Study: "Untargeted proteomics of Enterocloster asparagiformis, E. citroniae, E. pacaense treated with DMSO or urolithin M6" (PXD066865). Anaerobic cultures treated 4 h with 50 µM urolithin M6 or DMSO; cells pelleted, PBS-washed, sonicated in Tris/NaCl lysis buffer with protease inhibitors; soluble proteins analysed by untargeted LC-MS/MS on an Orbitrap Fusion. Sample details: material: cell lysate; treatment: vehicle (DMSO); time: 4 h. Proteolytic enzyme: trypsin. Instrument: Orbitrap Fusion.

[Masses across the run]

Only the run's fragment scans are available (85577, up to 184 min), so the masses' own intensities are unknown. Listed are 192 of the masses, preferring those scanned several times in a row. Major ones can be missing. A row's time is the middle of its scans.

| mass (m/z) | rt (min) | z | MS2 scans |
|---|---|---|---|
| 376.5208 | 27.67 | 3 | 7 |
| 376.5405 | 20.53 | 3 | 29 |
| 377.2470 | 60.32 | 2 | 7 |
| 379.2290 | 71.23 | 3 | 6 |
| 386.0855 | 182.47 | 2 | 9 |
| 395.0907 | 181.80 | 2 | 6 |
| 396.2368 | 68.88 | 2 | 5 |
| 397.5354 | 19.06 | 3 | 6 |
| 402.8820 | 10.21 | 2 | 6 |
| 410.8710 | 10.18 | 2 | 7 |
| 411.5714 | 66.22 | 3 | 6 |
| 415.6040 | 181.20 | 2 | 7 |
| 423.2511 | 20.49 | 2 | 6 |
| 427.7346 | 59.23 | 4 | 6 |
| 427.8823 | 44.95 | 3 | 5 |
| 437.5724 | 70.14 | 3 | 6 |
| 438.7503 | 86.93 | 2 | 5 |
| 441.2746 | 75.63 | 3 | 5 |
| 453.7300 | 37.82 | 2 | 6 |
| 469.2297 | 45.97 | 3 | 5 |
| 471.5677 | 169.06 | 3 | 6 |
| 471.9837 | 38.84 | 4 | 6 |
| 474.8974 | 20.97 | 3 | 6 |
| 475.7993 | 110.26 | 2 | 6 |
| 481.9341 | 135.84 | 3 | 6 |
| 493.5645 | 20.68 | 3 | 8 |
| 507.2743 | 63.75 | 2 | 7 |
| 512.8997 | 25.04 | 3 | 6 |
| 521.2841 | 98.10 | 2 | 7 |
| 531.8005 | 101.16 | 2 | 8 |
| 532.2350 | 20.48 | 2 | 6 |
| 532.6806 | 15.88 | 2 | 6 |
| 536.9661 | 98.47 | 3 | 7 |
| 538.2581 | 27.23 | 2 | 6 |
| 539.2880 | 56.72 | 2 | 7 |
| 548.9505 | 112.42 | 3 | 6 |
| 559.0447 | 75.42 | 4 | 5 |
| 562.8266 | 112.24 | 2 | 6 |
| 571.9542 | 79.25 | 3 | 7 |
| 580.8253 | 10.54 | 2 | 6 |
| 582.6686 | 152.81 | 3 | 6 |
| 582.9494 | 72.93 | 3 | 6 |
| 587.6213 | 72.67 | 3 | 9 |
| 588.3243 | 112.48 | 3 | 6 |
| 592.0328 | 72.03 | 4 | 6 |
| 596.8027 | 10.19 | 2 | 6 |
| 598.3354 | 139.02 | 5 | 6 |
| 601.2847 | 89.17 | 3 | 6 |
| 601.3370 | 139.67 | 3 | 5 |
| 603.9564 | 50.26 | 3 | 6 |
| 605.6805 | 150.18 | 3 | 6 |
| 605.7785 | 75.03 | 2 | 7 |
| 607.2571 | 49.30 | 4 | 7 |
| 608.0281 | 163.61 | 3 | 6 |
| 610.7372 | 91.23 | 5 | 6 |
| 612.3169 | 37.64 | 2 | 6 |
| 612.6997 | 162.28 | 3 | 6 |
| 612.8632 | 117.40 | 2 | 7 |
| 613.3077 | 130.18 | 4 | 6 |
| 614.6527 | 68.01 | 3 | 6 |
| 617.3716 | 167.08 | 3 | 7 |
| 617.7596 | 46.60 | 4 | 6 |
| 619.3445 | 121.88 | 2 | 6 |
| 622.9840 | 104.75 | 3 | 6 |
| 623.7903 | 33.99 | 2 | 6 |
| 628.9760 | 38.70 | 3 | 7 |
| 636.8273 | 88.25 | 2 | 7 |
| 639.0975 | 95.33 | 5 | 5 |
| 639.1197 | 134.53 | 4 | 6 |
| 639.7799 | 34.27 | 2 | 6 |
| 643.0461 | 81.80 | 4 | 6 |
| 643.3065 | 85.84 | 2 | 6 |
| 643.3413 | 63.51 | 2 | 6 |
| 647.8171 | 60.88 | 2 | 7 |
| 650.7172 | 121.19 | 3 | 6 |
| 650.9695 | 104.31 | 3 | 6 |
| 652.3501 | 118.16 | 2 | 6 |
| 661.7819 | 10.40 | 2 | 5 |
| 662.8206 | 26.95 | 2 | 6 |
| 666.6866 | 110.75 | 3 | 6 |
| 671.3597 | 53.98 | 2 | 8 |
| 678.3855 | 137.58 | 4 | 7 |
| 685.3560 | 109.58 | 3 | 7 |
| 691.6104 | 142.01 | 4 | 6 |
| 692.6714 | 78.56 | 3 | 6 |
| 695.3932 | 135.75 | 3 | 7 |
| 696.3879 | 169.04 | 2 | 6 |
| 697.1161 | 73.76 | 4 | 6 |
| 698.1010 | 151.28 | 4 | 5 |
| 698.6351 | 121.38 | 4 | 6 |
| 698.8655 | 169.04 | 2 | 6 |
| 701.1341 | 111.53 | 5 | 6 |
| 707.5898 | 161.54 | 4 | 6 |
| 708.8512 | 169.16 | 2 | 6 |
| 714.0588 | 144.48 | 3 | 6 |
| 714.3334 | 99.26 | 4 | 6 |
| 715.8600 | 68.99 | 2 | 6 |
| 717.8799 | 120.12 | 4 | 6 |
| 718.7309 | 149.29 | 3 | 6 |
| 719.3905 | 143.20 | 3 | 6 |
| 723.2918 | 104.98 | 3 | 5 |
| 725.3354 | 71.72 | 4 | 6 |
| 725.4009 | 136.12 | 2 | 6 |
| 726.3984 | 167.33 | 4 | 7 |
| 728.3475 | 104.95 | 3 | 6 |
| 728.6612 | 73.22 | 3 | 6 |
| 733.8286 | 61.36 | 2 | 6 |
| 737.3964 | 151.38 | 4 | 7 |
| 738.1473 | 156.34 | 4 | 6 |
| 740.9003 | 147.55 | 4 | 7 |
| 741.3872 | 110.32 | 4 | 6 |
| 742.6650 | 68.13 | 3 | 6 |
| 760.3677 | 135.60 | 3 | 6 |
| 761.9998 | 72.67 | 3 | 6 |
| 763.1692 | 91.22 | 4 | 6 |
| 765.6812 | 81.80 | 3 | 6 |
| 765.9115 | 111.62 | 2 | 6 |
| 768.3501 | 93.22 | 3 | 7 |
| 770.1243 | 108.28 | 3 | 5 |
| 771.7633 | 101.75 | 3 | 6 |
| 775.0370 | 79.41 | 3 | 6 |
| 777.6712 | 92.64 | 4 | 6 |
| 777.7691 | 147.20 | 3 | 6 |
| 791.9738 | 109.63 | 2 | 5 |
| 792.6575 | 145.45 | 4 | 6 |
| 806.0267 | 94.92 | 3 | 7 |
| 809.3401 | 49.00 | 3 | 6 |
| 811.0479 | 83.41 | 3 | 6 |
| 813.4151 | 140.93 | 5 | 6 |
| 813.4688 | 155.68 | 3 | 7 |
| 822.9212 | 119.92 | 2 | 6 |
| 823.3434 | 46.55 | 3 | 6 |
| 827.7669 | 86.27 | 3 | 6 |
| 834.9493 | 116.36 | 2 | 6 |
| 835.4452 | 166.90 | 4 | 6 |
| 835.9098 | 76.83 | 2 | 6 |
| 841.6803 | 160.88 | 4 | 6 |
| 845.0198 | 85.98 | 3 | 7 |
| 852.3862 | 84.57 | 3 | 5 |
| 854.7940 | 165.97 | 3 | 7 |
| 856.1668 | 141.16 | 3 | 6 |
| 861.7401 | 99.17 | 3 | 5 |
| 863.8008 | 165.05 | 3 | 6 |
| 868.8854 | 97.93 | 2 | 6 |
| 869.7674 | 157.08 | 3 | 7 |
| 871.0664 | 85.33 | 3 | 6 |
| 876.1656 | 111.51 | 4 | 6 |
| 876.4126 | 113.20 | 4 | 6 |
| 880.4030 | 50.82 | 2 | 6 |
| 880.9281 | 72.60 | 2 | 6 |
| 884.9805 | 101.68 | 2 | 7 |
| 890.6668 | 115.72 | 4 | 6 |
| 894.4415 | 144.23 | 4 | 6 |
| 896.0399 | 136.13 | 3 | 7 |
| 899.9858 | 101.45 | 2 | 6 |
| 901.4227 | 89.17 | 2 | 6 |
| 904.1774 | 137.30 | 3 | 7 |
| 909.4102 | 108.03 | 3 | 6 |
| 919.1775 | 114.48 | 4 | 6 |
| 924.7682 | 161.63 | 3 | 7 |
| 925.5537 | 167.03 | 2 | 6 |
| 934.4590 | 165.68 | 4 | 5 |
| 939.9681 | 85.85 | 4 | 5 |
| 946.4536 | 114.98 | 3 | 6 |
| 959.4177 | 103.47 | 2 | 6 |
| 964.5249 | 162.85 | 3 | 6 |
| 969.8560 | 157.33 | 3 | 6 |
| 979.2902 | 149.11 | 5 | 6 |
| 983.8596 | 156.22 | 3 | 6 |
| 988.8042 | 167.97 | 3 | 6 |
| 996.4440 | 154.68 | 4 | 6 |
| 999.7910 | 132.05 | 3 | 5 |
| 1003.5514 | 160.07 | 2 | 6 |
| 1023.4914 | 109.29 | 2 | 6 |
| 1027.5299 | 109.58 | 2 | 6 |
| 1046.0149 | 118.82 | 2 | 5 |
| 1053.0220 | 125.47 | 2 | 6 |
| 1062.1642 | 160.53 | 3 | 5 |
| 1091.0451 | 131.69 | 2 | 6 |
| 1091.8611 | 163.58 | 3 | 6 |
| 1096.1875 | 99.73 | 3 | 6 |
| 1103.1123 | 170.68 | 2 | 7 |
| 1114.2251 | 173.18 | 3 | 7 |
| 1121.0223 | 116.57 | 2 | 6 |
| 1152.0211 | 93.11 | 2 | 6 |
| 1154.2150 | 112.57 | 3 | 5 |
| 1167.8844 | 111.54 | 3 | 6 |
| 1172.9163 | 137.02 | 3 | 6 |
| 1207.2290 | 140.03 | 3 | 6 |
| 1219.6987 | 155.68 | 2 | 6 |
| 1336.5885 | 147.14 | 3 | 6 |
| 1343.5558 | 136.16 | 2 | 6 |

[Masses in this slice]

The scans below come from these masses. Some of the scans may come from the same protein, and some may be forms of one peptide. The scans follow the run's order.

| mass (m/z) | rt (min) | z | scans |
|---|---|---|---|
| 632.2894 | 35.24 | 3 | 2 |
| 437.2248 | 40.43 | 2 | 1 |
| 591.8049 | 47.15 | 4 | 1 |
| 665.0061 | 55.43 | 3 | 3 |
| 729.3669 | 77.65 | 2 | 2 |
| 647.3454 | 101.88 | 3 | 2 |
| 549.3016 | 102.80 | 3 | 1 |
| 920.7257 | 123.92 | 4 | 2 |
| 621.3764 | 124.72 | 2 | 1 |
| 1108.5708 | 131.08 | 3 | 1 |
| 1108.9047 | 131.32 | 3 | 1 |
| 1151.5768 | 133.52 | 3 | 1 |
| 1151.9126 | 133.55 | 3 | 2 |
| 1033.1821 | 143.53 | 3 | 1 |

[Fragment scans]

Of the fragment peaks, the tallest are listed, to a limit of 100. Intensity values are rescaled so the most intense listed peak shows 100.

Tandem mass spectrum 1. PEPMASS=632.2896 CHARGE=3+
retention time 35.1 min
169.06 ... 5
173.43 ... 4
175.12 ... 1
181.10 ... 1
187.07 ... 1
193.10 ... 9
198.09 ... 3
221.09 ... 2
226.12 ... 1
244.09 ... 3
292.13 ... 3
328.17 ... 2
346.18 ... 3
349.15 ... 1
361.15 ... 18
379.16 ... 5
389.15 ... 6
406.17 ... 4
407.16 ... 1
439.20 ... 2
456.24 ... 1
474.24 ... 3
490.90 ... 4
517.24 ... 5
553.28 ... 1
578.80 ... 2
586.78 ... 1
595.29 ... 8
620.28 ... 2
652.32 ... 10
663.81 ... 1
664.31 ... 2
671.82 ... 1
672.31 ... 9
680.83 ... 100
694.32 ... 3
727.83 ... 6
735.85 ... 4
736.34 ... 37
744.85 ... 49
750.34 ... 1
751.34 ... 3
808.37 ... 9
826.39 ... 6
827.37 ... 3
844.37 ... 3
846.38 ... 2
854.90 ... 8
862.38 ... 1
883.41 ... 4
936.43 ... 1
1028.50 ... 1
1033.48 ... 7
Best candidate: EGGYQGNRPQGGGYQGNR
Match confidence: 99%
Fragment annotation: y13^2+ (680.83) | y14^2+ (744.85) | y14-17^2+ (736.34) | y12^2+ (652.32) | y13-17^2+ (672.31) | y8 (808.37) | internal-GY-28 (193.10) | y16^2+ (854.90) | y11^2+ (595.29) | y10 (1033.48) | y15^2+ (826.39) | b4-18 (389.15) | y10^2+ (517.24) | b2-18 (169.06) | y17^2+ (883.41) | internal-GGYQ (406.17) | y4 (474.24) | y3 (346.18) | y7 (751.34) | b8-18 (844.37) | internal-YQ (292.13) | b3 (244.09) | y6 (694.32) | y3-18 (328.17) | internal-GY (221.09) | y16-17^2+ (846.38) | y1 (175.12) | y9 (936.43) | b2 (187.07) | internal-GYQ (349.15) | y11-17^2+ (586.78) | b8 (862.38) | internal-PQ (226.12)

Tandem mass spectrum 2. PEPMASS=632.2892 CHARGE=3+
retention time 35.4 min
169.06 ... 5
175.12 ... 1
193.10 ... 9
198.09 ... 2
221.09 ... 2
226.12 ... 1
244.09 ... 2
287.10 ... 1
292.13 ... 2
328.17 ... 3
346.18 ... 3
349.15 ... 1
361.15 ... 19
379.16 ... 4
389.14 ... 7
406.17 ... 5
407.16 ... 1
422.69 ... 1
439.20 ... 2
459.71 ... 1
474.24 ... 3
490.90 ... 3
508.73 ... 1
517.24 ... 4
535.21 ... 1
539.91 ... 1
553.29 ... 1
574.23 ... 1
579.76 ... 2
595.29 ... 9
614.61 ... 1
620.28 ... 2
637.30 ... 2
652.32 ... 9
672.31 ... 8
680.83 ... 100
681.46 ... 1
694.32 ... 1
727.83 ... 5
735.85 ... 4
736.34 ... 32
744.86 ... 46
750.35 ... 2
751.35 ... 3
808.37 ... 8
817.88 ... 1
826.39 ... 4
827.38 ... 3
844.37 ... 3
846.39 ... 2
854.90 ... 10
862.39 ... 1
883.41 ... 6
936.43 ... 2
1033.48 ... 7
The same precursor as scan 1 and at about the same time. Recurring here: scan 1's y10^2+, y11^2+, y12^2+, y13^2+, y14^2+, y15^2+, y16^2+ and y17^2+.
Best candidate: EGGYQGNRPQGGGYQGNR
Match confidence: 99%
Fragment annotation: y13^2+ (680.83) | y14^2+ (744.86) | y14-17^2+ (736.34) | y16^2+ (854.90) | y11^2+ (595.29) | y12^2+ (652.32) | internal-GY-28 (193.10) | y8 (808.37) | y13-17^2+ (672.31) | y10 (1033.48) | b4-18 (389.14) | y17^2+ (883.41) | internal-GGYQ (406.17) | b2-18 (169.06) | y10^2+ (517.24) | y15^2+ (826.39) | a4 (379.16) | y4 (474.24) | b8-18 (844.37) | y3-18 (328.17) | y7 (751.35) | y3 (346.18) | internal-YQ (292.13) | b3 (244.09) | y16-17^2+ (846.39) | y5-17 (620.28) | y5 (637.30) | y9 (936.43) | internal-GY (221.09) | y6 (694.32) | b6-18 (574.23) | y10-17^2+ (508.73) | y1 (175.12) | b4 (407.16) | internal-GYQ (349.15) | y15-17^2+ (817.88) | internal-PQ (226.12) | b5 (535.21) | b8-18^2+ (422.69)

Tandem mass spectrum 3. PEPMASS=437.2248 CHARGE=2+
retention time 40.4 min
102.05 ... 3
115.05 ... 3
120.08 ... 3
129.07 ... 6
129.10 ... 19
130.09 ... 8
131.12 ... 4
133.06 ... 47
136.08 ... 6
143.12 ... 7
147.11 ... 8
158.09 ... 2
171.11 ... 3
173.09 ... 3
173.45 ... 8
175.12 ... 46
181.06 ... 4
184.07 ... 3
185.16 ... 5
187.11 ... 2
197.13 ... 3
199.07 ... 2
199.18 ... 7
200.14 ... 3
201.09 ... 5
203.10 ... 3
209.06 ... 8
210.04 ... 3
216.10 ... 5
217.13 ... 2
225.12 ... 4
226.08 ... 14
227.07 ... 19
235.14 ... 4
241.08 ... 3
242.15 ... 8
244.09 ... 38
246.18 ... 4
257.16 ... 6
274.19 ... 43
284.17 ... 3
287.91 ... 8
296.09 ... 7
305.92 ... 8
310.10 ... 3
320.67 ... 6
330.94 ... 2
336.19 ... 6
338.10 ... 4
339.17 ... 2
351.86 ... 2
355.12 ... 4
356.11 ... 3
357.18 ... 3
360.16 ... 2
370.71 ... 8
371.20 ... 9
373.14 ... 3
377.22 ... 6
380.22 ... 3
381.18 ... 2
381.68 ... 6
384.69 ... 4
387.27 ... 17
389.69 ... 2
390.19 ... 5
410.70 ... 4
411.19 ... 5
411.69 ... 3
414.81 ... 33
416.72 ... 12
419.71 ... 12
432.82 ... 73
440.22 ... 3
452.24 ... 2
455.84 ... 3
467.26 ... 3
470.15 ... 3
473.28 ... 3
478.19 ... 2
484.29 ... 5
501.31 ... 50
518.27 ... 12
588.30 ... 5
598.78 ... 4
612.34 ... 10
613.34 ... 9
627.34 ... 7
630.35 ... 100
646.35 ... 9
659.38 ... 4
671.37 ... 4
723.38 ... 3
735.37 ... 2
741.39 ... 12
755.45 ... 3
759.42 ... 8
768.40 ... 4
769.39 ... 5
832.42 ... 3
Best candidate: DQENIVR
Match confidence: 90%
Fragment annotation: y5 (630.35) | y4 (501.31) | y1 (175.12) | y2 (274.19) | b2 (244.09) | b2-17 (227.07) | y3 (387.27) | b2-18 (226.08) | y6-17 (741.39) | y5-18 (612.34) | y6-18^2+ (370.71) | y2-17 (257.16) | y4-17 (484.29) | a2 (216.10) | b3-18 (355.12) | imm E (102.05) | internal-ENI (357.18) | b3-17 (356.11) | b3 (373.14) | b4-17 (470.15) | y1-17 (158.09) | internal-ENI-18 (339.17)

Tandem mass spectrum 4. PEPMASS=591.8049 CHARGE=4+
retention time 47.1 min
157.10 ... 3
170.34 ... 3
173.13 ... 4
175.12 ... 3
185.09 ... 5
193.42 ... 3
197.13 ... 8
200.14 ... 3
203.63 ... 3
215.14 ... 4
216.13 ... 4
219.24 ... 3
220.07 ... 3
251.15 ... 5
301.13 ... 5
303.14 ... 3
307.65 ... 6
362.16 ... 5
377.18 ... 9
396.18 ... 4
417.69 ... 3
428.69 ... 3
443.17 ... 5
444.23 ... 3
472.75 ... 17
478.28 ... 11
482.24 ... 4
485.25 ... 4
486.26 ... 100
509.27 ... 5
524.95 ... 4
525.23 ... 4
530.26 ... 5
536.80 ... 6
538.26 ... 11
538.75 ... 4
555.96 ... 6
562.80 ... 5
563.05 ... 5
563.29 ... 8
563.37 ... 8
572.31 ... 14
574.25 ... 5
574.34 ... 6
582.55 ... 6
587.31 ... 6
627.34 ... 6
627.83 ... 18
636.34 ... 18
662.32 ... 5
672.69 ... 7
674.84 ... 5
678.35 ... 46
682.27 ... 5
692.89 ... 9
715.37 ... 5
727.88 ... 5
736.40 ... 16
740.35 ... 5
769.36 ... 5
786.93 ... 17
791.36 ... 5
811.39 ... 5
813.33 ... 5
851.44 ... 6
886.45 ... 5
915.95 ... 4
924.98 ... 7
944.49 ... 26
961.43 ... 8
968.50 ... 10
Best candidate: DSKPSFETSIQAKPTSNRQNK as its M+1 isotope
Match confidence: 99%
Fragment annotation: y18^3+ (678.35) | y8 (944.49) | y11^2+ (636.34) | y11-17^2+ (627.83) | y8^2+ (472.75) | y14^2+ (786.93) | y13^2+ (736.40) | y10^2+ (572.31) | y17^2+ (968.50) | y12^2+ (692.89) | b9-18 (961.43) | y16^2+ (924.98) | y15^2+ (851.44) | y9^2+ (536.80) | y11-18^2+ (627.34) | b6 (662.32) | y20^4+ (562.80) | b7 (791.36) | internal-PS (185.09) | y13-17^2+ (727.88) | y20^4+ M+1 (563.05) | y14^3+ (524.95) | b7^2+ (396.18) | internal-SK (216.13) | internal-PS-28 (157.10) | internal-AK (200.14)

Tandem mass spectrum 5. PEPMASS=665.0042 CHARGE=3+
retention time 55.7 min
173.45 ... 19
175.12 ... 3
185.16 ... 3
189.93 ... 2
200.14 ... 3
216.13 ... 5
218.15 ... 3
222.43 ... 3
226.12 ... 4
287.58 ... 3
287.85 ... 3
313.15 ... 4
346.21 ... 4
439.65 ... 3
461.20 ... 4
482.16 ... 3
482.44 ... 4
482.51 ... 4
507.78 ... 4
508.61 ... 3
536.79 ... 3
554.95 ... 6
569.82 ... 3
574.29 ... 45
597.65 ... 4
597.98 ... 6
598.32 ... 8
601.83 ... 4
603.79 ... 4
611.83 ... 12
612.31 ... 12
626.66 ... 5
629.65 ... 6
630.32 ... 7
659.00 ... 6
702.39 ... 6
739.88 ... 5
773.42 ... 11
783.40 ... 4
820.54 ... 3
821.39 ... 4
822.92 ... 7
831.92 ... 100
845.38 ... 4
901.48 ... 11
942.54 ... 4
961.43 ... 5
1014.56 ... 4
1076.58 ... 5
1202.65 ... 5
Best candidate: DSKPSFETSIQAKPTSNR
Match confidence: 99%
Fragment annotation: y15^2+ (831.92) | y5 (574.29) | y7 (773.42) | y8 (901.48) | y16^3+ M+2 (598.32) | y15-18^2+ (822.92) | y6 (702.39) | y16^3+ M+1 (597.98) | y15^3+ (554.95) | precursor-18^3+ (659.00) | y13^2+ (739.88) | b9-18 (961.43) | internal-SK (216.13) | y17^3+ (626.66) | y11 (1202.65) | internal-PSFE (461.20) | y9 (1014.56) | y16^3+ (597.65) | b3-18 (313.15) | y11^2+ (601.83) | y14^2+ (783.40) | y9^2+ (507.78) | internal-AK (200.14) | y1 (175.12)

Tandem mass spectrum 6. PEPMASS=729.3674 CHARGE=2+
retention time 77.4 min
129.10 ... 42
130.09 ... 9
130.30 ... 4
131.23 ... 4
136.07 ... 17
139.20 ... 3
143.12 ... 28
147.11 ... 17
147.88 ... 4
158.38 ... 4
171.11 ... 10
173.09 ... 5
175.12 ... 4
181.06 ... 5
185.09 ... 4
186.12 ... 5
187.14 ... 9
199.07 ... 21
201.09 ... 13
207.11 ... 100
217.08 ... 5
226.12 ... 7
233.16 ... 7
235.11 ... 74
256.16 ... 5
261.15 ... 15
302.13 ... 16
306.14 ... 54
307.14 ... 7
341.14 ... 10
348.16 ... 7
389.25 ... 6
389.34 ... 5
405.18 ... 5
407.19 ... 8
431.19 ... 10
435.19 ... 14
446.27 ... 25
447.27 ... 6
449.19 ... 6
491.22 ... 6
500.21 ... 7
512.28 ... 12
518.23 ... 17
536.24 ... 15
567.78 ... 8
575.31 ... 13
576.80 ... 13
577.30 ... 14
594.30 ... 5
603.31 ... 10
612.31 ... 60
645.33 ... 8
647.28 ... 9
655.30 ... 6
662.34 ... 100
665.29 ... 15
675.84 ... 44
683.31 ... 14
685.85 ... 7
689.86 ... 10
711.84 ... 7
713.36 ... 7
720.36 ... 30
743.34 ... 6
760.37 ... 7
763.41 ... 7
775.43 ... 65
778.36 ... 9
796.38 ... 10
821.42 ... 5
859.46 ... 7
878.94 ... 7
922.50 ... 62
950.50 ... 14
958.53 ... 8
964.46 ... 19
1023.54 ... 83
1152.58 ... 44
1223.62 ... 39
Best candidate: SFAETFISEGKNK
Match confidence: 99%
Fragment annotation: a2 (207.11) | y6 (662.34) | y9 (1023.54) | b2 (235.11) | y7 (775.43) | y8 (922.50) | y11^2+ (612.31) | b3 (306.14) | y10 (1152.58) | y1-18 (129.10) | y11 (1223.62) | precursor-18^2+ (720.36) | y4 (446.27) | y1 (147.11) | b5-18 (518.23) | internal-AET (302.13) | b6-18 (665.29) | y2 (261.15) | b5 (536.24) | b6 (683.31) | b4 (435.19) | y10^2+ M+1 (577.30) | internal-AE (201.09) | y5 (575.31) | y10^2+ (576.80) | y9^2+ (512.28) | y11-18^2+ (603.31) | b7 (796.38) | y1-17 (130.09) | a4 (407.19) | internal-FAE (348.16) | y12^2+ (685.85) | y3 (389.25) | internal-GK (186.12) | internal-AE-28 (173.09)

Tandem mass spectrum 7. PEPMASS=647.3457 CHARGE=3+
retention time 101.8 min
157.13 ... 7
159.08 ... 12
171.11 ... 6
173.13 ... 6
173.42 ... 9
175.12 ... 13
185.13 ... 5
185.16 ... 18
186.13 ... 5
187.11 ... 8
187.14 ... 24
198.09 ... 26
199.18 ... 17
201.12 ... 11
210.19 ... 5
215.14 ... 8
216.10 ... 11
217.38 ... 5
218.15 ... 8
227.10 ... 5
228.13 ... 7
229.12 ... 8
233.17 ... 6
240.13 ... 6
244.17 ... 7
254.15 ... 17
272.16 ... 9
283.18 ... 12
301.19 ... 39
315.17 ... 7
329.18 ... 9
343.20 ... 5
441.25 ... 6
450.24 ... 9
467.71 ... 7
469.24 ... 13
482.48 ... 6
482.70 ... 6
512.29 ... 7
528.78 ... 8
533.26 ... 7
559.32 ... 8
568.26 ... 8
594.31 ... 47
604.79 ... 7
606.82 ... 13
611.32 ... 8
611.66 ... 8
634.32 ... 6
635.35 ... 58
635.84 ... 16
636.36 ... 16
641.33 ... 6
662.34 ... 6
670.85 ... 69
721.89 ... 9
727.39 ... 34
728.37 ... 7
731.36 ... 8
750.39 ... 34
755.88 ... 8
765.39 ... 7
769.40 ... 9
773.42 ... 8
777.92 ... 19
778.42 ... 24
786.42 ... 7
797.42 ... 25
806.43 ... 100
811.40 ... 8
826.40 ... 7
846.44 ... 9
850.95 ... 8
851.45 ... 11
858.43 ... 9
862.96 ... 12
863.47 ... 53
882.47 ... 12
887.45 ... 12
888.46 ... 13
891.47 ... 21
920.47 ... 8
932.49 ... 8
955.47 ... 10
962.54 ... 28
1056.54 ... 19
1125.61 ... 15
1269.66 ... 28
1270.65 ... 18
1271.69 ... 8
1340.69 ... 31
Best candidate: ASGIGTIAGSYVLDGKFQR
Match confidence: 99%
Fragment annotation: y15^2+ (806.43) | y12^2+ (670.85) | y7 (863.47) | a4 (301.19) | y13^2+ (727.39) | y6 (750.39) | y12 (1340.69) | y8 (962.54) | y11 (1269.66) | b3-18 (198.09) | b10-18 (797.42) | y14^2+ M+1 (778.42) | internal-TI-28 (187.14) | y14^2+ (777.92) | internal-IGT-18 (254.15) | y9 (1125.61) | y10^2+ (606.82) | y1 (175.12) | b6-18 (469.24) | b2 (159.08) | y16^2+ (862.96) | y17-18^2+ (882.47) | b3 (216.10) | internal-LD-28 (201.12) | b4 (329.18) | y3 (450.24) | y14-17^2+ (769.40) | internal-IGT (272.16) | y7-17 (846.44) | internal-TI (215.14) | internal-LD (229.12) | internal-GIG (228.13) | internal-SGIG (315.17) | internal-IA-28 (157.13) | y12-17^2+ (662.34) | internal-GI (171.11) | internal-IA (185.13) | internal-GTIA (343.20) | internal-GK (186.13)

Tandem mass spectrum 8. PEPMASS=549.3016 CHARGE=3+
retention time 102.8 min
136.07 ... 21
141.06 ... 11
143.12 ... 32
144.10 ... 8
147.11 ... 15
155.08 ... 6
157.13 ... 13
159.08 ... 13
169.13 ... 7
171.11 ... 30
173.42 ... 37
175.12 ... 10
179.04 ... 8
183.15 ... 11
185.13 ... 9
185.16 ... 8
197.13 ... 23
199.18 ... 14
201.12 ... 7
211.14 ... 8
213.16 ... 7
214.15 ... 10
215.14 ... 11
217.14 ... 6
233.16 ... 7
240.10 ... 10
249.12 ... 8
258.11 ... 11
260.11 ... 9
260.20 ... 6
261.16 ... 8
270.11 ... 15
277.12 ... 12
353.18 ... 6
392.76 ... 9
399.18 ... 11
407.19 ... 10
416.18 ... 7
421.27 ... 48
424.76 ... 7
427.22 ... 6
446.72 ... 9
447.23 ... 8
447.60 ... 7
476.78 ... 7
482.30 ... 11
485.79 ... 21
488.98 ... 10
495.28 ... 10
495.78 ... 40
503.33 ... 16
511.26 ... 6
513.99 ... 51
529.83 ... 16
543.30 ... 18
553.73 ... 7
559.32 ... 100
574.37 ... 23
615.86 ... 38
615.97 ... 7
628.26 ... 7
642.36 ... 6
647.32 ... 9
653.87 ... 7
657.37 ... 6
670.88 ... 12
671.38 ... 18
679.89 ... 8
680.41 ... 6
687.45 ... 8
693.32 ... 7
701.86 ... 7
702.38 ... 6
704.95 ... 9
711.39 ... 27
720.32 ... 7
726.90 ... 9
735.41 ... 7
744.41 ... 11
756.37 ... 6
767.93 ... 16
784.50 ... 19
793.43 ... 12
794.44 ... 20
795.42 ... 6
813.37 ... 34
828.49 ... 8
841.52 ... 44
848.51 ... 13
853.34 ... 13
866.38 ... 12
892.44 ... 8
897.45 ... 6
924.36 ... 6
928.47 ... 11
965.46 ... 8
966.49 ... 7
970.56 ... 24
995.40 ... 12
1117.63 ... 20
Best candidate: GTEQIFEGPLASLKR
Match confidence: 99%
Fragment annotation: y10^2+ (559.32) | y8^2+ (421.27) | y8 (841.52) | y11^2+ (615.86) | y9 (970.56) | y5 (574.37) | y9^2+ (485.79) | y10 (1117.63) | y7 (784.50) | y12-17^2+ (671.38) | precursor-18^3+ (543.30) | y4 (503.33) | b3-18 (270.11) | b2 (159.08) | y12-18^2+ (670.88) | y13^2+ (744.41) | b2-18 (141.06) | internal-PLASL (482.30) | y1 (175.12) | y7^2+ (392.76) | y6 (687.45) | y12^2+ (679.89) | y9-18^2+ (476.78) | b4 (416.18) | y13-18^2+ (735.41)

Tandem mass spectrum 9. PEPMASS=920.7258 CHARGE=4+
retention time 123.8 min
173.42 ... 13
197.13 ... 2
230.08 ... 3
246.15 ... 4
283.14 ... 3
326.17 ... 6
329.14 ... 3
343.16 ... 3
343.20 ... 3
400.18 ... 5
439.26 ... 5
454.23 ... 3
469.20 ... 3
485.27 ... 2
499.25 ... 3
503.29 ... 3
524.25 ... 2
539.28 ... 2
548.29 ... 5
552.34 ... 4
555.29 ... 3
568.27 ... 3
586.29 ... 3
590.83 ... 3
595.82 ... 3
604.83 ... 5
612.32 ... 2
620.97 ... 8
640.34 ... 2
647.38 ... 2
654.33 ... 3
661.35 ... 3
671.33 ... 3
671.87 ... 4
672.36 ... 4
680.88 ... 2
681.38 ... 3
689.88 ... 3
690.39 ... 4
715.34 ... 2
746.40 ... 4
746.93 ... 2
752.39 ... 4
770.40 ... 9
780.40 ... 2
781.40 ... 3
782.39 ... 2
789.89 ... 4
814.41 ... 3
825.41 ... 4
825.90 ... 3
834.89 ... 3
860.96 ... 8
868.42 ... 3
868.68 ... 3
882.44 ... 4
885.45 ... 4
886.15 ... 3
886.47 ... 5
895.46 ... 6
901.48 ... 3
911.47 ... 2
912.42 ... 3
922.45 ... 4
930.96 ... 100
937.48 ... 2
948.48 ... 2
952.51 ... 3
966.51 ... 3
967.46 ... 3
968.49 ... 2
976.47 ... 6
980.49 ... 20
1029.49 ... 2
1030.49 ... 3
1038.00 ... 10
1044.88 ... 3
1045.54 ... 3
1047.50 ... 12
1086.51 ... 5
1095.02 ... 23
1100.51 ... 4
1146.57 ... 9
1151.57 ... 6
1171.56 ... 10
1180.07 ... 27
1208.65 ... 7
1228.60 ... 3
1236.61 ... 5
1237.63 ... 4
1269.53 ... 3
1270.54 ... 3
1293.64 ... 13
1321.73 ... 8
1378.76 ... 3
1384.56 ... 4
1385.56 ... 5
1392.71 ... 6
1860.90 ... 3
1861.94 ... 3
Best candidate: VKEAGPSTPVEILGLNDVPNAGEVFVATENEKEAR
Match confidence: 99%
Fragment annotation: y17^2+ (930.96) | y22^2+ (1180.07) | y20^2+ (1095.02) | y18^2+ (980.49) | y11 (1293.64) | y9 (1047.50) | y19^2+ (1038.00) | y22-17^2+ (1171.56) | b8 (770.40) | y10 (1146.57) | b13 (1321.73) | y17^3+ (620.97) | b17^2+ (860.96) | b12 (1208.65) | y21^2+ (1151.57) | y12 (1392.71) | y8 (976.47) | b7-18^2+ (326.17) | b12^2+ (604.83) | b11^2+ (548.29) | y23^2+ (1236.61) | internal-PVEI (439.26) | y20-17^2+ (1086.51) | internal-GLND (400.18) | y15^2+ (825.41) | y17-17^2+ (922.45) | internal-PVEIL (552.34) | b8-18 (752.39) | y2 (246.15) | y14^2+ (789.89) | y16^2+ (882.44) | internal-PNAGEV (568.27) | b10 (966.51) | internal-NDV (329.14) | b14 (1378.76) | y17 (1860.90) | internal-ND (230.08) | b14-17^2+ (681.38) | internal-LND (343.16) | b12-18^2+ (595.82) | y9-17 (1030.49) | internal-PNAGE (469.20) | b18-18^2+ (901.48) | internal-PNA (283.14) | b14^2+ (689.88) | y4 (503.29) | b11-18^2+ (539.28) | y9-18 (1029.49) | b5 (485.27) | b14-18^2+ (680.88) | internal-PV (197.13) | y9^2+ (524.25)

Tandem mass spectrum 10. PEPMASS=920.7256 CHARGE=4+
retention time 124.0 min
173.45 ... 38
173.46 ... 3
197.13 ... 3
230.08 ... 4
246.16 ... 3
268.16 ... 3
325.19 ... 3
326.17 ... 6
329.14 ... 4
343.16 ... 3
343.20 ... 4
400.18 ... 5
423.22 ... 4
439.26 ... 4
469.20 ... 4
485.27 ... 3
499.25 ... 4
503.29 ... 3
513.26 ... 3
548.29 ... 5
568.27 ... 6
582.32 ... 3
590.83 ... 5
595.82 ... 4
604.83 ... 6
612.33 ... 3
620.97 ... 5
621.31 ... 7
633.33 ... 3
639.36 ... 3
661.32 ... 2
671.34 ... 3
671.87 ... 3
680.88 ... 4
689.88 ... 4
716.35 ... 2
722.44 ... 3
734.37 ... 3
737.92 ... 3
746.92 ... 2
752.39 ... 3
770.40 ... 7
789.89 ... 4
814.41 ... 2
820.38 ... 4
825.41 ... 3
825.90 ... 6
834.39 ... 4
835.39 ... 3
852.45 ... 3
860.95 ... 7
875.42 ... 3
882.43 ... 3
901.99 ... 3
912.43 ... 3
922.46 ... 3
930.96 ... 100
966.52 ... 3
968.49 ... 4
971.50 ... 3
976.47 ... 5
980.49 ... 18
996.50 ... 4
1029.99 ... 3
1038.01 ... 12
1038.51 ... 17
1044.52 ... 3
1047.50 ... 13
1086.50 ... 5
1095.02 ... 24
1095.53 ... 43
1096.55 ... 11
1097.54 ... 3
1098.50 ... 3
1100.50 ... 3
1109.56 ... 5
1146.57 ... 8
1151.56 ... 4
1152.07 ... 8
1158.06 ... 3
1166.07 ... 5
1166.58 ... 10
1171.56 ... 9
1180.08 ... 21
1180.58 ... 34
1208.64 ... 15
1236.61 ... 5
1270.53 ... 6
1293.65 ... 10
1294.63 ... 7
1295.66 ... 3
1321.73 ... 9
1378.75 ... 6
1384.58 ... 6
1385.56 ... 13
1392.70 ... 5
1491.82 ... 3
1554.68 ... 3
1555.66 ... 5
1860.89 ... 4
The same precursor as scan 9 and at about the same time. The peaks in common include scan 9's y17^2+, y17^3+, y18^2+, y19^2+, y20^2+, y21^2+, y22^2+ and y23^2+.
Best candidate: VKEAGPSTPVEILGLNDVPNAGEVFVATENEKEAR
Match confidence: 99%
Fragment annotation: y17^2+ (930.96) | y20^2+ M+1 (1095.53) | y22^2+ M+1 (1180.58) | y20^2+ (1095.02) | y22^2+ (1180.08) | y18^2+ (980.49) | y19^2+ M+1 (1038.51) | b12 (1208.64) | y9 (1047.50) | y19^2+ (1038.01) | y11 (1293.65) | b13 (1321.73) | y22-17^2+ (1171.56) | y21^2+ M+1 (1152.07) | y10 (1146.57) | y17^3+ M+1 (621.31) | b17^2+ (860.95) | b8 (770.40) | b14 (1378.75) | internal-PNAGEV (568.27) | internal-PVE (326.17) | b12^2+ (604.83) | y15^2+ M+1 (825.90) | y8 (976.47) | y17^3+ (620.97) | b11^2+ (548.29) | y20-17^2+ (1086.50) | internal-GLND (400.18) | y23^2+ (1236.61) | y12 (1392.70) | b14^2+ (689.88) | b14-18^2+ (680.88) | y17 (1860.89) | internal-ND (230.08) | y14^2+ (789.89) | b12-18^2+ (595.82) | internal-PNAGE (469.20) | internal-NDV (329.14) | y21^2+ (1151.56) | b18-17^2+ (901.99) | b8-18 (752.39) | y16^2+ (882.43) | y17-17^2+ (922.46) | b5 (485.27) | y15^2+ (825.41) | y7 (875.42) | b15 (1491.82) | b17-17^2+ (852.45) | y2 (246.16) | internal-PV (197.13) | b6 (582.32) | b10 (966.52) | b15-17^2+ (737.92) | internal-LND (343.16) | y18-18^2+ (971.50) | y4 (503.29)
Looks chimeric with: ATIGIDGDNYSFYFEK, 2+, precursor 920.43. Ions: b4 (343.20) | y3 (423.22) | y6 (820.38) | y13 (1554.68)

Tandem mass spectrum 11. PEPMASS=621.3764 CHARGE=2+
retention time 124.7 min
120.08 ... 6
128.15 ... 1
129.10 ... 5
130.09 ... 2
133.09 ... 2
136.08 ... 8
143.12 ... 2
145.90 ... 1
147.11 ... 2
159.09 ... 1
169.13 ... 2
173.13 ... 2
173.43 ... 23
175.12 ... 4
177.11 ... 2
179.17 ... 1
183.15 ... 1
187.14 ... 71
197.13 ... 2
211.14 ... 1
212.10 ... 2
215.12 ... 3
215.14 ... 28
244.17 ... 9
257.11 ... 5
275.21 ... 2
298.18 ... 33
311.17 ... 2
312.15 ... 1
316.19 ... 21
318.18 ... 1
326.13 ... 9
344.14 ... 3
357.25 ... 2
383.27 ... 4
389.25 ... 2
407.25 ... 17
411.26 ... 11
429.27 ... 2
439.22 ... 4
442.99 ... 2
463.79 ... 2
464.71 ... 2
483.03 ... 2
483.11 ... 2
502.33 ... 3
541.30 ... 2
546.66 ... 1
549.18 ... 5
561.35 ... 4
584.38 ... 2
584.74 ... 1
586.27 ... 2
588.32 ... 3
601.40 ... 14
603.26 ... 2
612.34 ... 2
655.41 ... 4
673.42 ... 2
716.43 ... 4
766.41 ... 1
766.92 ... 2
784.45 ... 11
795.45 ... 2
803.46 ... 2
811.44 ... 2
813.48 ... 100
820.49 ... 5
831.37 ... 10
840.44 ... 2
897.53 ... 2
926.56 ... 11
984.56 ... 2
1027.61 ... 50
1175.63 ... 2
Best candidate: TITLPDVLTIR
Match confidence: 99%
Fragment annotation: y7 (813.48) | a2 (187.14) | y9 (1027.61) | b3-18 (298.18) | b2 (215.14) | b3 (316.19) | y7^2+ (407.25) | y5 (601.40) | b4-18 (411.26) | y8 (926.56) | y6 (716.43) | y1 (175.12) | y4 (502.33) | y3 (389.25) | y5-17 (584.38) | b4 (429.27) | y8^2+ (463.79) | b2-18 (197.13) | internal-LP-28 (183.15) | internal-PDV (312.15) | internal-LP (211.14)

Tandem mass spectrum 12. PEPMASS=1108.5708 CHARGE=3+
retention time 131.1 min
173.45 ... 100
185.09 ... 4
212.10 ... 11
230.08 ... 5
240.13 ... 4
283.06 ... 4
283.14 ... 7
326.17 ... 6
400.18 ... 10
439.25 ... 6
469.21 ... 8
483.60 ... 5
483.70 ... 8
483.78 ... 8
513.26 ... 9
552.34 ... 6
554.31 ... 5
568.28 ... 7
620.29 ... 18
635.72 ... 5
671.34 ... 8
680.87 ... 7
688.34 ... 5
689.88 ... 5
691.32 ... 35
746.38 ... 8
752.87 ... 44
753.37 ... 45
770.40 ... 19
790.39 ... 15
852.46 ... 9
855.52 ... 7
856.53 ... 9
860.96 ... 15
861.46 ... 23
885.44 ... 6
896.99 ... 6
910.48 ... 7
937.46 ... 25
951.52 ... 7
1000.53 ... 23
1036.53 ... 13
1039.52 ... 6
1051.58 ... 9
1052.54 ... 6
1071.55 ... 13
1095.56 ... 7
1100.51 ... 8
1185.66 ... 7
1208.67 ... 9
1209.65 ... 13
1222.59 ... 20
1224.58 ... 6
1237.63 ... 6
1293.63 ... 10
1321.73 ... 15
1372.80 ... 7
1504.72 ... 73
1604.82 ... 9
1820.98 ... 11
Compared with scan 10, this peptide measures about 356.18 Da lighter. The peaks in common include scan 10's b8, b13, b14^2+ and b17^2+. Shifted by that mass: scan 10's y8 to 620.29 (y5 here), y9 to 691.32 (y6 here), y10 to 790.39 (y7 here), y11 to 937.46 (y8 here), y12 to 1036.53 (y9 here).
Best candidate: VKEAGPSTPVEILGLNDVPNAGEVFVATENEK
Match confidence: 90%
Fragment annotation: y14 (1504.72) | b8-17 (753.37) | y14^2+ (752.87) | y6 (691.32) | y8 (937.46) | b17^2+ M+1 (861.46) | y11 (1222.59) | b8 (770.40) | y5 (620.29) | y7 (790.39) | b13 (1321.73) | b17^2+ (860.96) | b22-17^2+ (1071.55) | y9 (1036.53) | internal-PN (212.10) | internal-GLND (400.18) | y12 (1293.63) | b12 (1208.67) | b21^2+ (1051.58) | b17-17^2+ (852.46) | internal-PNAGE (469.21) | internal-PNA (283.14) | internal-PNAGEV (568.28) | b11 (1095.56) | b18^2+ (910.48) | b14-18^2+ (680.87) | internal-PVE (326.17) | internal-PVEIL (552.34) | internal-PVEI (439.25) | b14^2+ (689.88) | internal-ND (230.08) | internal-PS (185.09)

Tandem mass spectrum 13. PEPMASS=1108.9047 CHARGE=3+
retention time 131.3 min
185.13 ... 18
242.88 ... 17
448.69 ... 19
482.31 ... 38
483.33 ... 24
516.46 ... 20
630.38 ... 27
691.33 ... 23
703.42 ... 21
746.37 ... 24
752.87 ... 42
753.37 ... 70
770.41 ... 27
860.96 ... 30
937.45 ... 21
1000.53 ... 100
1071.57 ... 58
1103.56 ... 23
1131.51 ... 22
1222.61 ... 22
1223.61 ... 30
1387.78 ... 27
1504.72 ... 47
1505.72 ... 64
Best candidate: VKEAGPSTPVEILGLNDVPNAGEVFVATENEK as its M+1 isotope
Match confidence: 60%
Fragment annotation: b8-17 (753.37) | y14 M+1 (1505.72) | b22-17^2+ (1071.57) | y14 (1504.72) | y14^2+ (752.87) | y11 M+1 (1223.61) | b17^2+ (860.96) | b8 (770.41) | y6 (691.33) | y11 (1222.61) | y8 (937.45)

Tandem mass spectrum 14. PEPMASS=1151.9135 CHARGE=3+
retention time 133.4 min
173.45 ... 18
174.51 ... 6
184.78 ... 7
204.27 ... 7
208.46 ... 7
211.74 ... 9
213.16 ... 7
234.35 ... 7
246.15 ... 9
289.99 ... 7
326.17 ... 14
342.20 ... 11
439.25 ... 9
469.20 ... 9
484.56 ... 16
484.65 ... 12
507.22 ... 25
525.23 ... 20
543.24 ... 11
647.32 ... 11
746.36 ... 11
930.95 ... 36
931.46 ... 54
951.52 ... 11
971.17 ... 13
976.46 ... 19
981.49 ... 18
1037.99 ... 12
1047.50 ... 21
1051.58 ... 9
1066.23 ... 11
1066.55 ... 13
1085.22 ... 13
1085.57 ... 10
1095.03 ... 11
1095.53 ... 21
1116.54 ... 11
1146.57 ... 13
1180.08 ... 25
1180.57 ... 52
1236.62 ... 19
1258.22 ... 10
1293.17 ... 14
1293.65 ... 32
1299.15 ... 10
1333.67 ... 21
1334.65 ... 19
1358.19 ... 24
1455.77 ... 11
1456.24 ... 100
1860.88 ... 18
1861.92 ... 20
Best candidate: EAGPSTPVEILGLNDVPNAGEVFVATENEKEAR as its M+1 isotope
Match confidence: 90%
Fragment annotation: y17^2+ M+1 (931.46) | y22^2+ M+1 (1180.57) | y17^2+ (930.95) | y11 (1293.65) | y22^2+ (1180.08) | y20^2+ M+1 (1095.53) | y9 (1047.50) | b6-18 (525.23) | y23^2+ (1236.62) | y8 (976.46) | b10 (981.49) | y17 (1860.88) | y24^2+ (1293.17) | internal-PVE (326.17) | y10 (1146.57) | y19^2+ (1037.99) | b6 (543.24) | y20^2+ (1095.03) | y6 (746.36) | internal-VEI (342.20) | y11^2+ (647.32) | internal-PNAGE (469.20) | y2 (246.15) | internal-PVEI (439.25)

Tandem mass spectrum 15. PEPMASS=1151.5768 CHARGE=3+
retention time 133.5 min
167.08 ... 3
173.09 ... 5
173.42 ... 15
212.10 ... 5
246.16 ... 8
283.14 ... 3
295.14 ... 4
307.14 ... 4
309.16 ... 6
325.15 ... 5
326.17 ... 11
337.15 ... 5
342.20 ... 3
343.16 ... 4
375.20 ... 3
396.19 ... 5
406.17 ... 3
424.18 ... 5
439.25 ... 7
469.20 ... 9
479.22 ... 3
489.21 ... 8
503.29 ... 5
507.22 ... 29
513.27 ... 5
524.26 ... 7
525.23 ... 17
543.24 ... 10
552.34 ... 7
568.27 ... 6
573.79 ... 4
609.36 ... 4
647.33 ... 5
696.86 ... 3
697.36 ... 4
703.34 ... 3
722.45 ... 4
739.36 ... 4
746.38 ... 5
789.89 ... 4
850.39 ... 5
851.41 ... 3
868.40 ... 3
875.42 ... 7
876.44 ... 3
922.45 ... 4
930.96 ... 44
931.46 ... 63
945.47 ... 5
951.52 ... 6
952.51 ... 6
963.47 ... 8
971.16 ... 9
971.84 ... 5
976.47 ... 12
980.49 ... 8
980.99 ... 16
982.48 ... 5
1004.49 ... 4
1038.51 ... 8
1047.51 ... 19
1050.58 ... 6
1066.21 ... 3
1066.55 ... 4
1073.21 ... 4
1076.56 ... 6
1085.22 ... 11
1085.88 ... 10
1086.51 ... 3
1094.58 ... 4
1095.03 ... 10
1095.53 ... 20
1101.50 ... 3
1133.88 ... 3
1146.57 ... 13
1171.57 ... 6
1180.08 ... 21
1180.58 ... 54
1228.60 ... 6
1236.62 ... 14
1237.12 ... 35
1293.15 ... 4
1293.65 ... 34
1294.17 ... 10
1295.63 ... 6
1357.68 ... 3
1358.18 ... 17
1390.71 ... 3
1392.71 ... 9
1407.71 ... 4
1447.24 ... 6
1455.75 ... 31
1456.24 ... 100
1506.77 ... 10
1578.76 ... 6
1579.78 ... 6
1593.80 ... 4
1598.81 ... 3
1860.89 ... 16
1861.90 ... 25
Compared with scan 10, this peptide measures about 227.16 Da lighter. Recurring here: that scan's y12, y14^2+, y17, y17^2+, y18^2+, y20^2+, y22^2+ and y23^2+. Moved by the same mass: scan 10's b8 to 543.24 (b6 here), b10 to 739.36 (b8 here), b13 to 1094.58 (b11 here).
Best candidate: EAGPSTPVEILGLNDVPNAGEVFVATENEKEAR
Match confidence: 99%
Fragment annotation: y27^2+ M+1 (1456.24) | y17^2+ M+1 (931.46) | y22^2+ M+1 (1180.58) | y17^2+ (930.96) | y23^2+ M+1 (1237.12) | y11 (1293.65) | y27^2+ (1455.75) | y17 M+1 (1861.90) | y22^2+ (1180.08) | y20^2+ M+1 (1095.53) | y9 (1047.51) | b6-18 (525.23) | y17 (1860.89) | y18^2+ M+1 (980.99) | y23^2+ (1236.62) | y10 (1146.57) | y8 (976.47) | internal-PVE (326.17) | y20^2+ (1095.03) | b6 (543.24) | y12 (1392.71) | internal-PNAGE (469.20) | b10-18 (963.47) | y18^2+ (980.49) | y2 (246.16) | internal-PVEI (439.25) | internal-PVEIL (552.34) | y9^2+ (524.26) | y7 (875.42) | y14 (1578.76) | y27-17^2+ (1447.24) | y22-17^2+ (1171.57) | b11-18 (1076.56) | internal-PNAGEV (568.27) | b4-18 (337.15) | y6 (746.38) | b5-18 (424.18) | y4 (503.29) | a2 (173.09) | b9-18 (850.39) | y11^2+ (647.33) | y12^2+ M+1 (697.36) | b8 (739.36) | internal-PVEILG (609.36) | y24^2+ (1293.15) | y10^2+ (573.79) | y17-17^2+ (922.45) | y14^2+ (789.89) | b11 (1094.58) | internal-LND (343.16) | internal-VEI (342.20) | y3 (375.20) | b9 (868.40) | y25^2+ (1357.68) | internal-PNA (283.14) | y20-17^2+ (1086.51) | y12^2+ (696.86)

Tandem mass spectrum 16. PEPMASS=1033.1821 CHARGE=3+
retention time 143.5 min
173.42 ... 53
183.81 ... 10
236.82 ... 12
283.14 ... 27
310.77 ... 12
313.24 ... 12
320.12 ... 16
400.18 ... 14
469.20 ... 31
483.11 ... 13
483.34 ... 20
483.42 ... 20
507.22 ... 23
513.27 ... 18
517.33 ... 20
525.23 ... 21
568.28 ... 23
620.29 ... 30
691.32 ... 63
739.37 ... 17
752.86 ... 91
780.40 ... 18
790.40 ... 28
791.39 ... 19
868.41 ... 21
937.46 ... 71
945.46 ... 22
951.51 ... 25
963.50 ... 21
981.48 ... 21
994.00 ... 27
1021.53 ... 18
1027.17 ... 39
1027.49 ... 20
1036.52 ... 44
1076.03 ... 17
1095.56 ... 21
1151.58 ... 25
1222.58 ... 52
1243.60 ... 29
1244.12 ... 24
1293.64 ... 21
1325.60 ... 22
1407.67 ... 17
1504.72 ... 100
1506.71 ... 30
Best candidate: EAGPSTPVEILGLNDVPNAGEVFVATENEK as its M+1 isotope
Match confidence: 80%
Next best: EAGPSTPVEILGLN[Deamidated]DVPNAGEVFVATENEK (10%)
A deamidated peptide is hard to tell from a heavier isotope of the unmodified one.
Fragment annotation (first sequence): y14 (1504.72) | y14^2+ (752.86) | y8 (937.46) | y6 (691.32) | y11 (1222.58) | y9 (1036.52) | precursor-17^3+ (1027.17) | internal-PNAGE (469.20) | y5 (620.29) | y7 (790.40) | internal-PNA (283.14) | b12 (1151.58) | b6-18 (525.23) | b10-18 (963.50) | b9 (868.41) | b10 (981.48) | y12 (1293.64) | b8 (739.37) | y13 (1407.67) | internal-GLND (400.18)

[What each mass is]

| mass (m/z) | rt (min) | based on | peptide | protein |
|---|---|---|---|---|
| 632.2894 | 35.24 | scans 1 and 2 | EGGYQGNRPQGGGYQGNR | a variant or close relative of infB |
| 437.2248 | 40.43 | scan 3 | DQENIVR | a variant or close relative of infB |
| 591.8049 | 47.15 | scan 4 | DSKPSFETSIQAKPTSNRQNK as its M+1 isotope | a variant or close relative of infB |
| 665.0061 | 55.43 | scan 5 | DSKPSFETSIQAKPTSNR | a variant or close relative of infB |
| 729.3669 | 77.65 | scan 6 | SFAETFISEGKNK | a variant or close relative of infB |
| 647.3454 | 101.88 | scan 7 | ASGIGTIAGSYVLDGKFQR | a variant or close relative of infB |
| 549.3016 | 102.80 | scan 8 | GTEQIFEGPLASLKR | a variant or close relative of infB |
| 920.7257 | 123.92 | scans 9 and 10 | VKEAGPSTPVEILGLNDVPNAGEVFVATENEKEAR | a variant or close relative of infB |
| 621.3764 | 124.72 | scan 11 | TITLPDVLTIR | a variant or close relative of infB |
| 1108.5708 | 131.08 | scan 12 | VKEAGPSTPVEILGLNDVPNAGEVFVATENEK | a variant or close relative of infB |
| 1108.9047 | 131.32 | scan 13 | VKEAGPSTPVEILGLNDVPNAGEVFVATENEK as its M+1 isotope (uncertain) | a variant or close relative of infB, if the peptide is right |
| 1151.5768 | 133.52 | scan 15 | EAGPSTPVEILGLNDVPNAGEVFVATENEKEAR | a variant or close relative of infB |
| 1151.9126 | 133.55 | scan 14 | EAGPSTPVEILGLNDVPNAGEVFVATENEKEAR as its M+1 isotope | a variant or close relative of infB |
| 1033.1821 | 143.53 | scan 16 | EAGPSTPVEILGLNDVPNAGEVFVATENEK as its M+1 isotope (uncertain) | a variant or close relative of infB |

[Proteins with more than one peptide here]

- Scans 1, 2, 3, 4, 5, 6, 7, 8, 9, 10, 11, 12, 14, 15 and 16: 12 peptides of Translation initiation factor IF-2 (infB, A0ABV2G4P3, Enterocloster citroniae) or of its close relatives. Scan 13 may belong here too.